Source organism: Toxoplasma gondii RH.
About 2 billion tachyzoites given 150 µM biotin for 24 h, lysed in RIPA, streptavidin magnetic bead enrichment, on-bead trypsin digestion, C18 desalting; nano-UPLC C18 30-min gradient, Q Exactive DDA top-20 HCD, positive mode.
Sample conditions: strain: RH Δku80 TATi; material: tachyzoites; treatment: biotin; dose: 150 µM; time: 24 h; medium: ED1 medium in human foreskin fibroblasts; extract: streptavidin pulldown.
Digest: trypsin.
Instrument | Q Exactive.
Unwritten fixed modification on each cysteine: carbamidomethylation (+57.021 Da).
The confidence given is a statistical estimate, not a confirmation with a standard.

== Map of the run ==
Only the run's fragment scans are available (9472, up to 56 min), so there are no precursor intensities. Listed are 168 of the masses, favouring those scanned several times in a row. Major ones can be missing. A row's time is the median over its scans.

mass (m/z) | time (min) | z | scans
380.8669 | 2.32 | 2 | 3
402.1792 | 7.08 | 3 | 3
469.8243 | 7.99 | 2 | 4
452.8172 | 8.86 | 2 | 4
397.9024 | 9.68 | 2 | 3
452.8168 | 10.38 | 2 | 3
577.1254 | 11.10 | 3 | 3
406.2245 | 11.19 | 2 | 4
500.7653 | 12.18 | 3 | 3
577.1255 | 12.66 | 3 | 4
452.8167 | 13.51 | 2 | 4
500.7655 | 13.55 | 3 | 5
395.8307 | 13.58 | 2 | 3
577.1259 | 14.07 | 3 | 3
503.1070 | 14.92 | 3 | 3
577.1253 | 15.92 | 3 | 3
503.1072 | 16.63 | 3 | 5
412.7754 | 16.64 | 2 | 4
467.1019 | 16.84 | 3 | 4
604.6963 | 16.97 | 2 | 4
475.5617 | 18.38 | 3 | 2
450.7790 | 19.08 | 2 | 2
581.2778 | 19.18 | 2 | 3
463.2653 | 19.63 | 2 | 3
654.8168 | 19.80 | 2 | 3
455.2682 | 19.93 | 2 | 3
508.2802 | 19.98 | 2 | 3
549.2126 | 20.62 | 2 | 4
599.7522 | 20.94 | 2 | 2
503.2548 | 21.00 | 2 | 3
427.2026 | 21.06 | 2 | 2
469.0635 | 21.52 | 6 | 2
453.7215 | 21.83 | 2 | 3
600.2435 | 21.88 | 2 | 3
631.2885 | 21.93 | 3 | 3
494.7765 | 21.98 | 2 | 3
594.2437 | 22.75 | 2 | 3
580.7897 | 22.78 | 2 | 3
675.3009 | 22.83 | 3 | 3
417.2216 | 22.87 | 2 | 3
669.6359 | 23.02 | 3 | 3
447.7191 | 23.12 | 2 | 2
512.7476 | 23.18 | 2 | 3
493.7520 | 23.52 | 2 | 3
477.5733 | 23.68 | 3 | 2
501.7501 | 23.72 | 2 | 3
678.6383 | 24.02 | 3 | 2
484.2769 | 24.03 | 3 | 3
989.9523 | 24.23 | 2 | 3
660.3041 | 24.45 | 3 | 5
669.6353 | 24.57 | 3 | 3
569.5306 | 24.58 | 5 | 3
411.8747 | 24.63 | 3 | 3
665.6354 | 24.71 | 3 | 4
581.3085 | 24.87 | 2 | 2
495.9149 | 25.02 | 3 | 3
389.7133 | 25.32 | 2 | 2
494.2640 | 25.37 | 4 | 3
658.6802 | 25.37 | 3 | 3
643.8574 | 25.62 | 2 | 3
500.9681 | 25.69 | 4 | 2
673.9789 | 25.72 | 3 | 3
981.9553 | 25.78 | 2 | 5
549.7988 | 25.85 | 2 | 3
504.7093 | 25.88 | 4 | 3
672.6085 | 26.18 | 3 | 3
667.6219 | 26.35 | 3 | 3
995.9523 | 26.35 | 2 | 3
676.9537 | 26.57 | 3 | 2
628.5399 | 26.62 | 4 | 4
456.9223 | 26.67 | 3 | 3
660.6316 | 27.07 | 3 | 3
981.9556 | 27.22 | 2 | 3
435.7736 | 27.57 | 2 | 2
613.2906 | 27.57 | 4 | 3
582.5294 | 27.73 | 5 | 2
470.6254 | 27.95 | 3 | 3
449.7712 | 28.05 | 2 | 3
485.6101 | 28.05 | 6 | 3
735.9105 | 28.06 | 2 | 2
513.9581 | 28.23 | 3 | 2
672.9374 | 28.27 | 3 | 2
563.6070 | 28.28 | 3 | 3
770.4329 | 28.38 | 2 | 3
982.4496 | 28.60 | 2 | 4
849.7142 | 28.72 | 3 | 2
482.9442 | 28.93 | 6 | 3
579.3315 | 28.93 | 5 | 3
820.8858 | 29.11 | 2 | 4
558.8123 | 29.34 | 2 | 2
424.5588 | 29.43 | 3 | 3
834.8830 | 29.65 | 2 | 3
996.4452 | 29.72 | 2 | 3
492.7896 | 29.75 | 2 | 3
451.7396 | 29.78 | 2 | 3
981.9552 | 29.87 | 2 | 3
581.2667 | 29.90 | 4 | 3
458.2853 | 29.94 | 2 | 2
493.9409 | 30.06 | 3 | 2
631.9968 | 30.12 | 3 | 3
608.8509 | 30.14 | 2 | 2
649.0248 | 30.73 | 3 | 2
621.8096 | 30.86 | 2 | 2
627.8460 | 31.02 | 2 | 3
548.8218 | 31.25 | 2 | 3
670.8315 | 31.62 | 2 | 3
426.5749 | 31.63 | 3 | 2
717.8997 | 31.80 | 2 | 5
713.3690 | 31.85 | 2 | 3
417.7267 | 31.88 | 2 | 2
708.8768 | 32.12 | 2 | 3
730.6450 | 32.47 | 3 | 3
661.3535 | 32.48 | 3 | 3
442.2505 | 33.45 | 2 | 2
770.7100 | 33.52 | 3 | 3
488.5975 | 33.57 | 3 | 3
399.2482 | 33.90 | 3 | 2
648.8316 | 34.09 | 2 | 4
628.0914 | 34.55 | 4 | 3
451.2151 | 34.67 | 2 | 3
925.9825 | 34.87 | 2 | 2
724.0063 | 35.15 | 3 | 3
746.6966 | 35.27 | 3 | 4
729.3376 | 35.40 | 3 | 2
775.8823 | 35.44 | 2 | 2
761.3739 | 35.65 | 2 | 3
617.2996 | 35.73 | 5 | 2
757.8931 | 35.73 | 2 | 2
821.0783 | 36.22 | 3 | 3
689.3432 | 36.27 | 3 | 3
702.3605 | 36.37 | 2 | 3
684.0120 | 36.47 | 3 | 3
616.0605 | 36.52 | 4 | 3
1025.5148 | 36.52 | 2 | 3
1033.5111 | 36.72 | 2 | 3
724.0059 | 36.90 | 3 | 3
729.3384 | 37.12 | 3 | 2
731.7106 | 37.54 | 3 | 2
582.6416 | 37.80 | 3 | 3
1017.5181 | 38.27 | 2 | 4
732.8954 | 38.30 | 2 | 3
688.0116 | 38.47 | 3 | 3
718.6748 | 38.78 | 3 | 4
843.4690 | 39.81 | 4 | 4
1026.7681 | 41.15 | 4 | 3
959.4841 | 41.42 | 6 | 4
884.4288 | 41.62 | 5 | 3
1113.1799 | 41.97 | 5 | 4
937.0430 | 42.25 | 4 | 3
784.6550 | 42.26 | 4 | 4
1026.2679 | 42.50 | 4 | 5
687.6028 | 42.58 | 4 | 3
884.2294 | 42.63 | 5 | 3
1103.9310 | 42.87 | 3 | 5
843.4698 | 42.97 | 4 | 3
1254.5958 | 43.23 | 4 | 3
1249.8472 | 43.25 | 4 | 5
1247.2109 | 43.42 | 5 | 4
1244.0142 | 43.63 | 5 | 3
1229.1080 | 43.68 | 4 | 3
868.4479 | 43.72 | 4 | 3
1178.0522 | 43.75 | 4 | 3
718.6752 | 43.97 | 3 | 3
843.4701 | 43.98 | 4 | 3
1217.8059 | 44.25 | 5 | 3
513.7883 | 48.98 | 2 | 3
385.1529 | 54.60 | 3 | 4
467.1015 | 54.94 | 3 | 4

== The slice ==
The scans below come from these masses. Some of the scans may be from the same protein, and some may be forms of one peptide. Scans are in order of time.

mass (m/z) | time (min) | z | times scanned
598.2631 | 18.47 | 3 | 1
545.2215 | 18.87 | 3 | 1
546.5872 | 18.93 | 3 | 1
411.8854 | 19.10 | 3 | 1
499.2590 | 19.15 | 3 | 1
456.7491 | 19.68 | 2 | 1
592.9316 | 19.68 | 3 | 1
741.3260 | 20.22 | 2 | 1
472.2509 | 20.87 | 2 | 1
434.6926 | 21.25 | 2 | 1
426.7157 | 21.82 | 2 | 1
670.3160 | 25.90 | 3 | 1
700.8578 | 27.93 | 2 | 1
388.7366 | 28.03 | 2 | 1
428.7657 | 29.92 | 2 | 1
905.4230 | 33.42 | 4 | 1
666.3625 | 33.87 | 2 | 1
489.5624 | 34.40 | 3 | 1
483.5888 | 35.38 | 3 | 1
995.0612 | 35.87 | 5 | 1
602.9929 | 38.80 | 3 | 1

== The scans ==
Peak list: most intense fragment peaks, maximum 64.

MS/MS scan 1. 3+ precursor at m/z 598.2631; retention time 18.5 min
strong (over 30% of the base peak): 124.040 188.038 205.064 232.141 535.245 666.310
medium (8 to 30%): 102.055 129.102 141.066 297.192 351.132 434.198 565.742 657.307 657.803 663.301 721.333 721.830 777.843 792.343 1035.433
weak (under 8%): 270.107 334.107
Rank 1: GM(+15.99)EQPAKNEEQTSDGR 99%
Fragment ions: y2 at 232.141, y4 at 434.198, y5 at 535.245, y6 at 663.301, y7 at 792.343, y9 at 1035.433, y12²⁺ at 666.310, b2 at 205.064, b3 at 334.107, b10²⁺ at 565.742, y12-H2O²⁺ at 657.307, y12-NH3²⁺ at 657.803, y13-H2O²⁺ at 721.333, y13-NH3²⁺ at 721.830, b2-CH4SO at 141.066, b3-CH4SO at 270.107, int(PAK) at 297.192, immonium E at 102.055

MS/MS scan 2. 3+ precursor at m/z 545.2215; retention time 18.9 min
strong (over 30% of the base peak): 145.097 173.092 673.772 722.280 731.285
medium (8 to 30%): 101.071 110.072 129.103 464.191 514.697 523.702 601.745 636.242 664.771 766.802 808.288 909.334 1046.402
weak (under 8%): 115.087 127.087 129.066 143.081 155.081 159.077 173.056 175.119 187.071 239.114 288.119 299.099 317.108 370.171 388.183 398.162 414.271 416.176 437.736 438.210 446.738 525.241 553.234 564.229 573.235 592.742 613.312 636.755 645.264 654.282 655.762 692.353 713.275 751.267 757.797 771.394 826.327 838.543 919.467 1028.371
Rank 1: TADGSGVHTGDGDCER 99%
Fragment ions: y1 at 175.119, y3 at 464.191, y5 at 636.242, y6 at 751.267, y7 at 808.288, y8 at 909.334, y9 at 1046.402, y9²⁺ at 523.702, y10²⁺ at 573.235, y11²⁺ at 601.745, y12²⁺ at 645.264, y13²⁺ at 673.772, y14²⁺ at 731.285, y15²⁺ at 766.802, b2 at 173.092, b3 at 288.119, y9-H2O²⁺ at 514.697, y10-H2O²⁺ at 564.229, y11-H2O²⁺ at 592.742, y12-NH3²⁺ at 636.755, y13-H2O²⁺ at 664.771, y14-H2O²⁺ at 722.280, y15-H2O²⁺ at 757.797, b2-H2O at 155.081, a2 at 145.097, int(TG) at 159.077, int(DG) at 173.056, int(AD) at 187.071, int(HT) at 239.114, int(DGSG) at 317.108, immonium H at 110.072

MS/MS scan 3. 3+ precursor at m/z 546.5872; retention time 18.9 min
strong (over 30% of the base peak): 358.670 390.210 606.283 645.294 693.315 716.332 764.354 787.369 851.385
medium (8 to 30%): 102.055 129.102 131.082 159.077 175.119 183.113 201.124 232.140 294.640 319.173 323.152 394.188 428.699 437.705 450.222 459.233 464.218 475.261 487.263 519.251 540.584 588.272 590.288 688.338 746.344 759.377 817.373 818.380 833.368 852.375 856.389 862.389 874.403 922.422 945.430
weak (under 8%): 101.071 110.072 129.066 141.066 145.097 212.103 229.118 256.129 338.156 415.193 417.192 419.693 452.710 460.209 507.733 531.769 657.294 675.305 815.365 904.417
Rank 1: RGSSAEGAASASSEASGR 99%
Fragment ions: y1 at 175.119, y2 at 232.140, y3 at 319.173, y4 at 390.210, y5 at 519.251, y6 at 606.283, y7 at 693.315, y8 at 764.354, y9 at 851.385, y10 at 922.422, b5 at 459.233, b6 at 588.272, b6²⁺ at 294.640, b7 at 645.294, b7²⁺ at 323.152, b8 at 716.332, b8²⁺ at 358.670, b9 at 787.369, b9²⁺ at 394.188, b10 at 874.403, b10²⁺ at 437.705, b11 at 945.430, y7-H2O at 675.305, y7-H2O²⁺ at 338.156, y8-H2O at 746.344, y9-H2O at 833.368, y9-H2O²⁺ at 417.192, y10-H2O at 904.417, y10-H2O²⁺ at 452.710, b10-H2O at 856.389, b10-H2O²⁺ at 428.699, b11-H2O²⁺ at 464.218, b12-H2O²⁺ at 507.733, a8 at 688.338, a9 at 759.377, precursor-H2O³⁺ at 540.584, int(GA-CO) at 101.071, int(GA) at 129.066, int(SA-CO) at 131.082, int(SA-H2O) at 141.066, int(SA) at 159.077, immonium E at 102.055

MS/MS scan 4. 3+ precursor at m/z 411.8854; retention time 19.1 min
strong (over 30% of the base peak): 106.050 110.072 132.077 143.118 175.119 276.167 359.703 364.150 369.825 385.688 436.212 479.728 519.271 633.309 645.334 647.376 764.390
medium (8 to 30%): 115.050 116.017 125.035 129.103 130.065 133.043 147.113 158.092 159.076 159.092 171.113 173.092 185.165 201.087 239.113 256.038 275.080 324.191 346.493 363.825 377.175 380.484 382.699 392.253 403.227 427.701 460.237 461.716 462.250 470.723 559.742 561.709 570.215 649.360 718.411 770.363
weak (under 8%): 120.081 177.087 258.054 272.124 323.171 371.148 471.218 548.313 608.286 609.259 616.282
Rank 1: VAEAVDTTGSKR 80%
Fragment ions: y1 at 175.119, y5 at 548.313, y6 at 649.360, y7 at 764.390, y7²⁺ at 382.699, b2 at 171.113, y1-NH3 at 158.092, a2 at 143.118

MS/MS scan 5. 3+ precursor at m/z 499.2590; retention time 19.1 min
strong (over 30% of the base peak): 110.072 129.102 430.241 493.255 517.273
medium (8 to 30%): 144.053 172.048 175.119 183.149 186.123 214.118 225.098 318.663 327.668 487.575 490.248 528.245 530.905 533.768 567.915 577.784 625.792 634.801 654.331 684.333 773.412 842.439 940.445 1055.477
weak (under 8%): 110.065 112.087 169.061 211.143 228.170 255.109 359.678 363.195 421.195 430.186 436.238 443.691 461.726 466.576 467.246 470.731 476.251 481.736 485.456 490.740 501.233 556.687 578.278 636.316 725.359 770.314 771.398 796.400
Rank 1: KVNVDGSAAHSPTGR 99%
Fragment ions: y1 at 175.119, y4 at 430.241, y5 at 517.273, y6 at 654.331, y6²⁺ at 327.668, y7 at 725.359, y8 at 796.400, y10 at 940.445, y10²⁺ at 470.731, y11 at 1055.477, y11²⁺ at 528.245, y12²⁺ at 577.784, y13²⁺ at 634.801, y14²⁺ at 684.333, b2 at 228.170, b8 at 771.398, b9 at 842.439, b10²⁺ at 490.248, b11²⁺ at 533.768, y6-H2O at 636.316, y6-H2O²⁺ at 318.663, y10-H2O²⁺ at 461.726, y13-H2O²⁺ at 625.792, b2-NH3 at 211.143, b10-NH3²⁺ at 481.736, precursor-H2O³⁺ at 493.255, int(VN-CO) at 186.123, int(VN) at 214.118, int(HS) at 225.098, immonium H at 110.072, immonium R-NH3 at 112.087

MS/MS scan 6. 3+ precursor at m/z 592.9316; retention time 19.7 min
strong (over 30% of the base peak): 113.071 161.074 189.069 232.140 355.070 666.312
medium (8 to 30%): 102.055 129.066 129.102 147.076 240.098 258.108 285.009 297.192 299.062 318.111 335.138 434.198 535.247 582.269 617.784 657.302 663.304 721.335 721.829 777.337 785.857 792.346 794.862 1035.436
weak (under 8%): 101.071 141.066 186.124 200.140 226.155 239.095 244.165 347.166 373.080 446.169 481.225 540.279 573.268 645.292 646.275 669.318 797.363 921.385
Compared with scan 1, this peptide measures about 15.99 Da lighter. Recurring here: that scan's y2, y4, y5, y6, y7, y9 and y12²⁺. Shifted by that mass: that scan's b2 to 189.069, b3 to 318.111.
Rank 1: GMEQPAKNEEQTSDGR 99%
Fragment ions: y2 at 232.140, y3 at 347.166, y4 at 434.198, y5 at 535.247, y6 at 663.304, y7 at 792.346, y8 at 921.385, y9 at 1035.436, y10²⁺ at 582.269, y11²⁺ at 617.784, y12²⁺ at 666.312, y14²⁺ at 794.862, b2 at 189.069, b3 at 318.111, b4 at 446.169, y6-H2O at 645.292, y6-NH3 at 646.275, y12-H2O²⁺ at 657.302, y13-H2O²⁺ at 721.335, y13-NH3²⁺ at 721.829, y14-H2O²⁺ at 785.857, a2 at 161.074, int(AK) at 200.140, int(EQ-H2O) at 240.098, int(EQ) at 258.108, int(PAK) at 297.192, int(PAKNE) at 540.279, int(PAKNEE) at 669.318, immonium Q at 101.071, immonium E at 102.055

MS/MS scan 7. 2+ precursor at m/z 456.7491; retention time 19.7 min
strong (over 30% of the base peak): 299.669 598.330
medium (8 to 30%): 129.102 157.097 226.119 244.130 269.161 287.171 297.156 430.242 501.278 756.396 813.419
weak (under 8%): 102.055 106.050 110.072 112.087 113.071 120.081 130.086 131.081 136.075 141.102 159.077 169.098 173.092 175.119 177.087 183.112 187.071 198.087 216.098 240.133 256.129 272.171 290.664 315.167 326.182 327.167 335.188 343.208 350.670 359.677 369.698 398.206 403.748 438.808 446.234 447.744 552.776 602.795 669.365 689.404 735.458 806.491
Rank 1: TAAAFYLR 65%
Fragment ions: y1 at 175.119, y4 at 598.330, y4²⁺ at 299.669, y5 at 669.365, y5²⁺ at 335.188, b2 at 173.092, b3 at 244.130, b4 at 315.167, b3-H2O at 226.119, b4-H2O at 297.156, a4 at 287.171, precursor-H2O²⁺ at 447.744, immonium R-NH3 at 112.087, immonium F at 120.081, immonium Y at 136.075

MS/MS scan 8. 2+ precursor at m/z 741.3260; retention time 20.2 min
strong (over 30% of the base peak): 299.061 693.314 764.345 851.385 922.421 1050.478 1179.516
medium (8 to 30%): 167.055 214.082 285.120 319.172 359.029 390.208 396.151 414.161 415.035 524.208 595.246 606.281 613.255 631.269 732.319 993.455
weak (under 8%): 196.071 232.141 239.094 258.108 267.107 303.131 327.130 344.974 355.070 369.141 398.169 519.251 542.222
Relative to scan 3, this peptide measures about 156.10 Da lighter. Recurring here: that scan's y3, y4, y5, y6, y7, y8, y9 and y10. Shifted by that mass: scan 3's b5 to 303.131 (b4 here), b9 to 631.269 (b8 here).
Rank 1: GSSAEGAASASSEASGR 99%
Fragment ions: y2 at 232.141, y3 at 319.172, y4 at 390.208, y5 at 519.251, y6 at 606.281, y7 at 693.314, y8 at 764.345, y9 at 851.385, y10 at 922.421, y11 at 993.455, y12 at 1050.478, y13 at 1179.516, b4 at 303.131, b8 at 631.269, b3-H2O at 214.082, b4-H2O at 285.120, b5-H2O at 414.161, b7-H2O at 542.222, b8-H2O at 613.255, precursor-H2O²⁺ at 732.319, int(AEG) at 258.108

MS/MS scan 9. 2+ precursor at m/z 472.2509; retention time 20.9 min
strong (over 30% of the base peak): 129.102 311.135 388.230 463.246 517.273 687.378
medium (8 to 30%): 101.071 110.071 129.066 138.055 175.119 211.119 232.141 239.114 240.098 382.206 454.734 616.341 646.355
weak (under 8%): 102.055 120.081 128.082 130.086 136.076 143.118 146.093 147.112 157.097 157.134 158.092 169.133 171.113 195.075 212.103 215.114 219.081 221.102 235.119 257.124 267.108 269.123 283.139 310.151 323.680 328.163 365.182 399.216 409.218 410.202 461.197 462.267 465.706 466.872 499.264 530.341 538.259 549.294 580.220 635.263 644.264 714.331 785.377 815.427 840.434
Rank 1: QQAVEGVGR 99%
Fragment ions: y1 at 175.119, y2 at 232.141, y4 at 388.230, y5 at 517.273, y6 at 616.341, y7 at 687.378, b2 at 257.124, b3 at 328.163, y1-NH3 at 158.092, y2-NH3 at 215.114, y5-H2O at 499.264, y8-H2O²⁺ at 399.216, b2-H2O at 239.114, b2-NH3 at 240.098, b3-H2O at 310.151, b3-NH3 at 311.135, b4-H2O at 409.218, b4-NH3 at 410.202, b5-H2O at 538.259, a1 at 101.071, precursor-H2O²⁺ at 463.246, int(GV-CO) at 129.102, int(AV-CO) at 143.118, int(GV) at 157.097, int(AV) at 171.113, immonium E at 102.055

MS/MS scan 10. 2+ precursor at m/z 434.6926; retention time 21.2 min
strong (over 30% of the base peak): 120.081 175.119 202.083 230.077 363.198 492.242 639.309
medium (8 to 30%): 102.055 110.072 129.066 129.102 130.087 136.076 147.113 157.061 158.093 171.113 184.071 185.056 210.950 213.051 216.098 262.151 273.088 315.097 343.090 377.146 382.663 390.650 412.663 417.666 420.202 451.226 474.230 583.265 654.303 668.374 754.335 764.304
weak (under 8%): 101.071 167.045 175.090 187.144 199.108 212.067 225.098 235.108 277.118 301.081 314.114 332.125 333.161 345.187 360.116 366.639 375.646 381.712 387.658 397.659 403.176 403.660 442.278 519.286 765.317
Rank 1: NDFETSR 99%
Fragment ions: y1 at 175.119, y2 at 262.151, y3 at 363.198, y4 at 492.242, y5 at 639.309, y6 at 754.335, b2 at 230.077, b3 at 377.146, y1-NH3 at 158.093, y3-H2O at 345.187, y4-H2O at 474.230, b2-H2O at 212.067, b2-NH3 at 213.051, b3-NH3 at 360.116, a2 at 202.083, int(FE) at 277.118, immonium E at 102.055, immonium F at 120.081

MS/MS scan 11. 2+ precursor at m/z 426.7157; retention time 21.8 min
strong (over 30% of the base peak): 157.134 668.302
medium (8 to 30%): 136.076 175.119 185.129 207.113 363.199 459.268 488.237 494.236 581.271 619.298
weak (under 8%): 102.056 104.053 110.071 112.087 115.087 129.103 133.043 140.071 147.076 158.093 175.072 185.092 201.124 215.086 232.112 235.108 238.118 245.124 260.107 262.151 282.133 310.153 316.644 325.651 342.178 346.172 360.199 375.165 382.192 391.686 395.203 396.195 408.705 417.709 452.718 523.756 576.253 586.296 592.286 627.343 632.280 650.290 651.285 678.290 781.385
Rank 1: ALSSMTSR 99%
Fragment ions: y1 at 175.119, y2 at 262.151, y3 at 363.199, y4 at 494.236, y5 at 581.271, y6 at 668.302, y7 at 781.385, b2 at 185.129, y1-NH3 at 158.093, y2-NH3 at 245.124, y3-NH3 at 346.172, y5-H2O²⁺ at 282.133, y6-H2O at 650.290, y6-H2O²⁺ at 325.651, y7-H2O²⁺ at 382.192, a2 at 157.134, precursor-H2O²⁺ at 417.709, int(SS-CO) at 147.076, int(SS) at 175.072, int(LS) at 201.124, immonium M at 104.053, immonium R-NH3 at 112.087

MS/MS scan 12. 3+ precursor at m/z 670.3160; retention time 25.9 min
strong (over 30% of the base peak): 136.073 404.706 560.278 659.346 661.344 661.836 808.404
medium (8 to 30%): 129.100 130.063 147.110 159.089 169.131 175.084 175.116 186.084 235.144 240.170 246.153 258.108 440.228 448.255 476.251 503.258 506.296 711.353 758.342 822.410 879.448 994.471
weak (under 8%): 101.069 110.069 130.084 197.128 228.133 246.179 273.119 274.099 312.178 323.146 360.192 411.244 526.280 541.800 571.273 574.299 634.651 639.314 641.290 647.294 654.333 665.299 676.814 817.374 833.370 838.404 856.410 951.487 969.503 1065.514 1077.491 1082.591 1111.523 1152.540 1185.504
Rank 1: EPAPVYAESADAPGQDVHR 99%
Fragment ions: y1 at 175.116, y2 at 312.178, y3 at 411.244, y4 at 526.280, y5 at 654.333, y6 at 711.353, y7 at 808.404, y7²⁺ at 404.706, y8 at 879.448, y8²⁺ at 440.228, y9 at 994.471, y10 at 1065.514, y11 at 1152.540, y12²⁺ at 641.290, y13²⁺ at 676.814, y14²⁺ at 758.342, y16²⁺ at 856.410, y16³⁺ at 571.273, b5-H2O at 476.251, b6-H2O at 639.314, int(ADA) at 258.108, int(PVY) at 360.192, immonium H at 110.069, immonium Y at 136.073

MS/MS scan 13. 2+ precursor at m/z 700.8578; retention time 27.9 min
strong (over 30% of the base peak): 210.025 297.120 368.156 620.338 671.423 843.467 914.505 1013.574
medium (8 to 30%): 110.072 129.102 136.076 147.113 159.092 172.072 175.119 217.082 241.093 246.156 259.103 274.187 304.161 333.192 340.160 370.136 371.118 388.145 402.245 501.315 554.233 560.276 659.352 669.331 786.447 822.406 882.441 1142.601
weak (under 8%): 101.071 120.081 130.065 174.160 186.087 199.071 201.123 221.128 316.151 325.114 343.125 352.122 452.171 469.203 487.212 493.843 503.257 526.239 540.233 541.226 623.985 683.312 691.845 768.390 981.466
Rank 1: GNSEVAGDGIVQVR 99%
Fragment ions: y1 at 175.119, y2 at 274.187, y3 at 402.245, y4 at 501.315, y6 at 671.423, y7 at 786.447, y8 at 843.467, y9 at 914.505, y10 at 1013.574, b2 at 172.072, b3 at 259.103, b4 at 388.145, b5 at 487.212, b3-H2O at 241.093, b4-H2O at 370.136, b4-NH3 at 371.118, b5-H2O at 469.203, b6-NH3 at 541.226, b11-H2O at 981.466, int(SE-H2O) at 199.071, int(SE) at 217.082, int(SEV) at 316.151, immonium Q at 101.071

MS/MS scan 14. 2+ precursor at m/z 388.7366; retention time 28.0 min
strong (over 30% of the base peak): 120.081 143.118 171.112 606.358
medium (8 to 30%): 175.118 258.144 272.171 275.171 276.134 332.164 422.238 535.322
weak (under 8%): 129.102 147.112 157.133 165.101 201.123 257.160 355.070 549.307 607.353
Rank 1: AVALFQK 99%
Fragment ions: y1 at 147.112, y2 at 275.171, y3 at 422.238, y4 at 535.322, y5 at 606.358, b2 at 171.112, y1-H2O at 129.102, y2-H2O at 257.160, y2-NH3 at 258.144, a2 at 143.118, int(FQ) at 276.134, immonium F at 120.081

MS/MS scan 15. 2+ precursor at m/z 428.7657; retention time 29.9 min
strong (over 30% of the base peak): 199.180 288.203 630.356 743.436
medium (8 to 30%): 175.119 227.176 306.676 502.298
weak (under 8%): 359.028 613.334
Rank 1: ILQVDIR 99%
Fragment ions: y1 at 175.119, y2 at 288.203, y4 at 502.298, y5 at 630.356, y6 at 743.436, b2 at 227.176, y5-NH3 at 613.334, y5-H2O²⁺ at 306.676, a2 at 199.180

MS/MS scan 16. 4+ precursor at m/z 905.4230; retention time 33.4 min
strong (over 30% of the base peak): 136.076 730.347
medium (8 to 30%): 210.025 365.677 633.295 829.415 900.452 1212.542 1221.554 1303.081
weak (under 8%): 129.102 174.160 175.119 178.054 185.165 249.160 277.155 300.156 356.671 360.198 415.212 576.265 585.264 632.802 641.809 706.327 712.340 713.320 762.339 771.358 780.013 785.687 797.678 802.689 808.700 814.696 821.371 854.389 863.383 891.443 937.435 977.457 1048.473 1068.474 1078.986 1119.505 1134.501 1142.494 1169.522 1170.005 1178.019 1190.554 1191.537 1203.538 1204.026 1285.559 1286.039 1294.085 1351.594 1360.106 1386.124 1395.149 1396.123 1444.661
Rank 1: QIHEQSMVDTLEETNERDQASYLAVPGTDANR at M+1 98%
Fragment ions: y1 at 175.119, y3 at 360.198, y5 at 576.265, y6 at 633.295, y7 at 730.347, y7²⁺ at 365.677, y8 at 829.415, y8²⁺ at 415.212, y9 at 900.452, b7 at 854.389, b9 at 1068.474, b10 at 1169.522, b10²⁺ at 585.264, b11²⁺ at 641.809, b12²⁺ at 706.327, b14²⁺ at 821.371, b19²⁺ at 1142.494, b20²⁺ at 1178.019, b20³⁺ at 785.687, b21²⁺ at 1221.554, b21³⁺ at 814.696, b22²⁺ at 1303.081, b24²⁺ at 1395.149, b25²⁺ at 1444.661, b28³⁺ at 1048.473, y7-H2O at 712.340, y7-NH3 at 713.320, y7-H2O²⁺ at 356.671, b11-H2O²⁺ at 632.802, b13-NH3²⁺ at 762.339, b21-H2O²⁺ at 1212.542, b22-H2O²⁺ at 1294.085, b24-H2O²⁺ at 1386.124, int(YL-CO) at 249.160, int(YL) at 277.155, immonium Y at 136.076

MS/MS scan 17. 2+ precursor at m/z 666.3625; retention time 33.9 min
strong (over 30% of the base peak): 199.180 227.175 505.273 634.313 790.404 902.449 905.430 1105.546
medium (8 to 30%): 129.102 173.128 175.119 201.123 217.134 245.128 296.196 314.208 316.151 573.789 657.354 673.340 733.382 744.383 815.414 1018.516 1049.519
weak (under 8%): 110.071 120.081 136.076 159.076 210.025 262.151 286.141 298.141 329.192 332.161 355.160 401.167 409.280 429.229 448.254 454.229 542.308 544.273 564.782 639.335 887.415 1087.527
Rank 1: LLSLDGVEGSVSR 99%
Fragment ions: y1 at 175.119, y2 at 262.151, y4 at 448.254, y5 at 505.273, y6 at 634.313, y7 at 733.382, y8 at 790.404, y9 at 905.430, y10 at 1018.516, y11 at 1105.546, b2 at 227.175, b3 at 314.208, y9-H2O at 887.415, y11-H2O at 1087.527, y11-H2O²⁺ at 544.273, b3-H2O at 296.196, b4-H2O at 409.280, a2 at 199.180, precursor-H2O²⁺ at 657.354, int(LS-CO) at 173.128, int(LS) at 201.123, int(LDG) at 286.141, int(SLD-H2O) at 298.141, int(SLD) at 316.151, int(DGVE) at 401.167

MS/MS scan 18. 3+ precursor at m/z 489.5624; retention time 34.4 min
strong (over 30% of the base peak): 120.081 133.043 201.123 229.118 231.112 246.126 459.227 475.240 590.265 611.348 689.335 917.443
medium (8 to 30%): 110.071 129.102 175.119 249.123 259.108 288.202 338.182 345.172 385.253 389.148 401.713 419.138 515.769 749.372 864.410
Rank 1: EFCLDLVDHYR 99%
Fragment ions: y1 at 175.119, y2 at 338.182, y3 at 475.240, y4 at 590.265, y5 at 689.335, y5²⁺ at 345.172, y6²⁺ at 401.713, y7 at 917.443, y7²⁺ at 459.227, y8²⁺ at 515.769, b2-H2O at 259.108, b3-H2O at 419.138, a2 at 249.123, int(LD-CO) at 201.123, int(LD) at 229.118, int(CLD) at 389.148, immonium H at 110.071, immonium F at 120.081, immonium C(cam) at 133.043

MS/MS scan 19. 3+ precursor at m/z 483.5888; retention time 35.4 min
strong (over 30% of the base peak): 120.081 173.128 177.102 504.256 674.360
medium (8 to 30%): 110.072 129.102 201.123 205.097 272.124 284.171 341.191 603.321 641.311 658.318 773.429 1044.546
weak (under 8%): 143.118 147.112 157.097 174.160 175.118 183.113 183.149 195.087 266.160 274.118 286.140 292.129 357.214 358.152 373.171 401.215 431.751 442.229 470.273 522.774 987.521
Rank 1: GFSIGDVVAVYGHK 99%
Fragment ions: y1 at 147.112, y2 at 284.171, y3 at 341.191, y4 at 504.256, y5 at 603.321, y6 at 674.360, y7 at 773.429, y9 at 987.521, y10 at 1044.546, y10²⁺ at 522.774, b2 at 205.097, b3 at 292.129, y1-H2O at 129.102, y2-H2O at 266.160, b3-H2O at 274.118, b7-H2O at 658.318, a2 at 177.102, int(SI-CO) at 173.128, int(SI-H2O) at 183.113, int(GH) at 195.087, int(SI) at 201.123, int(GDV) at 272.124, int(IGD) at 286.140, int(YGH) at 358.152, int(SIGD) at 373.171, immonium H at 110.072, immonium F at 120.081

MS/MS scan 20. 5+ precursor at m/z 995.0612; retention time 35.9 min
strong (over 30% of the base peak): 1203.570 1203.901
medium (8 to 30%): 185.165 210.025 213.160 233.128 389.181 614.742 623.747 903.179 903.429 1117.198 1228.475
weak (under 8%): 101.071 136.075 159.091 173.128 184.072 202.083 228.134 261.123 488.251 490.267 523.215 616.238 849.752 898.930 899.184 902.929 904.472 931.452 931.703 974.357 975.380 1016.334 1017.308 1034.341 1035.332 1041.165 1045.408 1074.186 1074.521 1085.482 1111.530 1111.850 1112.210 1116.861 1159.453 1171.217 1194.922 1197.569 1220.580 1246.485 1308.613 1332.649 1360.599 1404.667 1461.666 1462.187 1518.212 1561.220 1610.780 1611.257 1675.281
Rank 1: no peptide assigned

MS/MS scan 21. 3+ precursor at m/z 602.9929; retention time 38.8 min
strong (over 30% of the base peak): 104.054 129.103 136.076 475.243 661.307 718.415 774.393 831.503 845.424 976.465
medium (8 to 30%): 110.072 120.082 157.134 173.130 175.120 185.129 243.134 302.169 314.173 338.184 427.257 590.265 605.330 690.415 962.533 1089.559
Rank 1: KYALELIMAIADHYR 99%
Fragment ions: y1 at 175.120, y2 at 338.184, y3 at 475.243, y4 at 590.265, y5 at 661.307, y6 at 774.393, y7 at 845.424, y8 at 976.465, y9 at 1089.559, b5 at 605.330, b6 at 718.415, b7 at 831.503, b8 at 962.533, int(AL-CO) at 157.134, int(AL) at 185.129, int(LE) at 243.134, int(ALE) at 314.173, int(ALEL) at 427.257, immonium M at 104.054, immonium H at 110.072, immonium Y at 136.076

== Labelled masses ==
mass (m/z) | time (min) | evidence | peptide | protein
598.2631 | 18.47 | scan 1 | GM(+15.99)EQPAKNEEQTSDGR | Uncharacterized protein (A0A7J6JZ75)
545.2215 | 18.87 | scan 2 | TADGSGVHTGDGDCER | Uncharacterized protein (A0A7J6JZ75)
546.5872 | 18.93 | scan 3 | RGSSAEGAASASSEASGR | Uncharacterized protein (A0A7J6JZ75)
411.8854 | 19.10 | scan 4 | VAEAVDTTGSKR (uncertain) | Serine/threonine-protein phosphatase (A0A7J6JWH4), if the peptide is right
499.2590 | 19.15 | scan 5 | KVNVDGSAAHSPTGR | Uncharacterized protein (A0A7J6JZ75)
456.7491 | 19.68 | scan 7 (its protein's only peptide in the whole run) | TAAAFYLR (uncertain) | JmjC domain-containing protein C2orf60 (B6KBF1), if the peptide is right (rests on one peptide)
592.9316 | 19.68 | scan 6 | GMEQPAKNEEQTSDGR | Uncharacterized protein (A0A7J6JZ75)
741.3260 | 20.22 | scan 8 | GSSAEGAASASSEASGR | Uncharacterized protein (A0A7J6JZ75)
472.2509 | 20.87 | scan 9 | QQAVEGVGR | Uncharacterized protein (A0A7J6JZ75)
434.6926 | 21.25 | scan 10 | NDFETSR | Uncharacterized protein (A0A7J6JZ75)
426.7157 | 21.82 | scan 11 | ALSSMTSR | Uncharacterized protein (A0A7J6JZ75)
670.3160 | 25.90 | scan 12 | EPAPVYAESADAPGQDVHR | Uncharacterized protein (A0A7J6JZ75)
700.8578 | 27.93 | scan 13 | GNSEVAGDGIVQVR | Uncharacterized protein (A0A7J6JZ75)
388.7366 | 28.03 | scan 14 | AVALFQK | Serine/threonine-protein phosphatase (A0A7J6JWH4)
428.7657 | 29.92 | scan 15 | ILQVDIR | Uncharacterized protein (A0A7J6JZ75)
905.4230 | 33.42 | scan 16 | QIHEQSMVDTLEETNERDQASYLAVPGTDANR at M+1 | Serine/threonine-protein phosphatase (A0A7J6JWH4)
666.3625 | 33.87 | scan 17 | LLSLDGVEGSVSR | Uncharacterized protein (A0A7J6JZ75)
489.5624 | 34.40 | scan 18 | EFCLDLVDHYR | Serine/threonine-protein phosphatase (A0A7J6JWH4)
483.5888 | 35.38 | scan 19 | GFSIGDVVAVYGHK | Serine/threonine-protein phosphatase (A0A7J6JWH4)
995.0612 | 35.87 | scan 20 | unknown | -
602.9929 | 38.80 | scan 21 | KYALELIMAIADHYR | Serine/threonine-protein phosphatase (A0A7J6JWH4)

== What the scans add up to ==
- Scans 1, 2, 3, 5, 6, 8, 9, 10, 11, 12, 13, 15 and 17: 12 peptides of Uncharacterized protein (TGRH88_051830, A0A7J6JZ75). These scans cover residues 157-165, 239-259, 293-310, 345-363, 566-572, 606-621, 858-873, 985-1006 and 1027-1040 of its 1045 residues.
- Scans 14, 16, 18, 19 and 21: 5 peptides of Serine/threonine-protein phosphatase (TGRH88_064690, A0A7J6JWH4). These scans cover residues 2-15, 141-172, 220-230, 240-254 and 808-814 of its 1034 residues. Scan 4 may belong here too.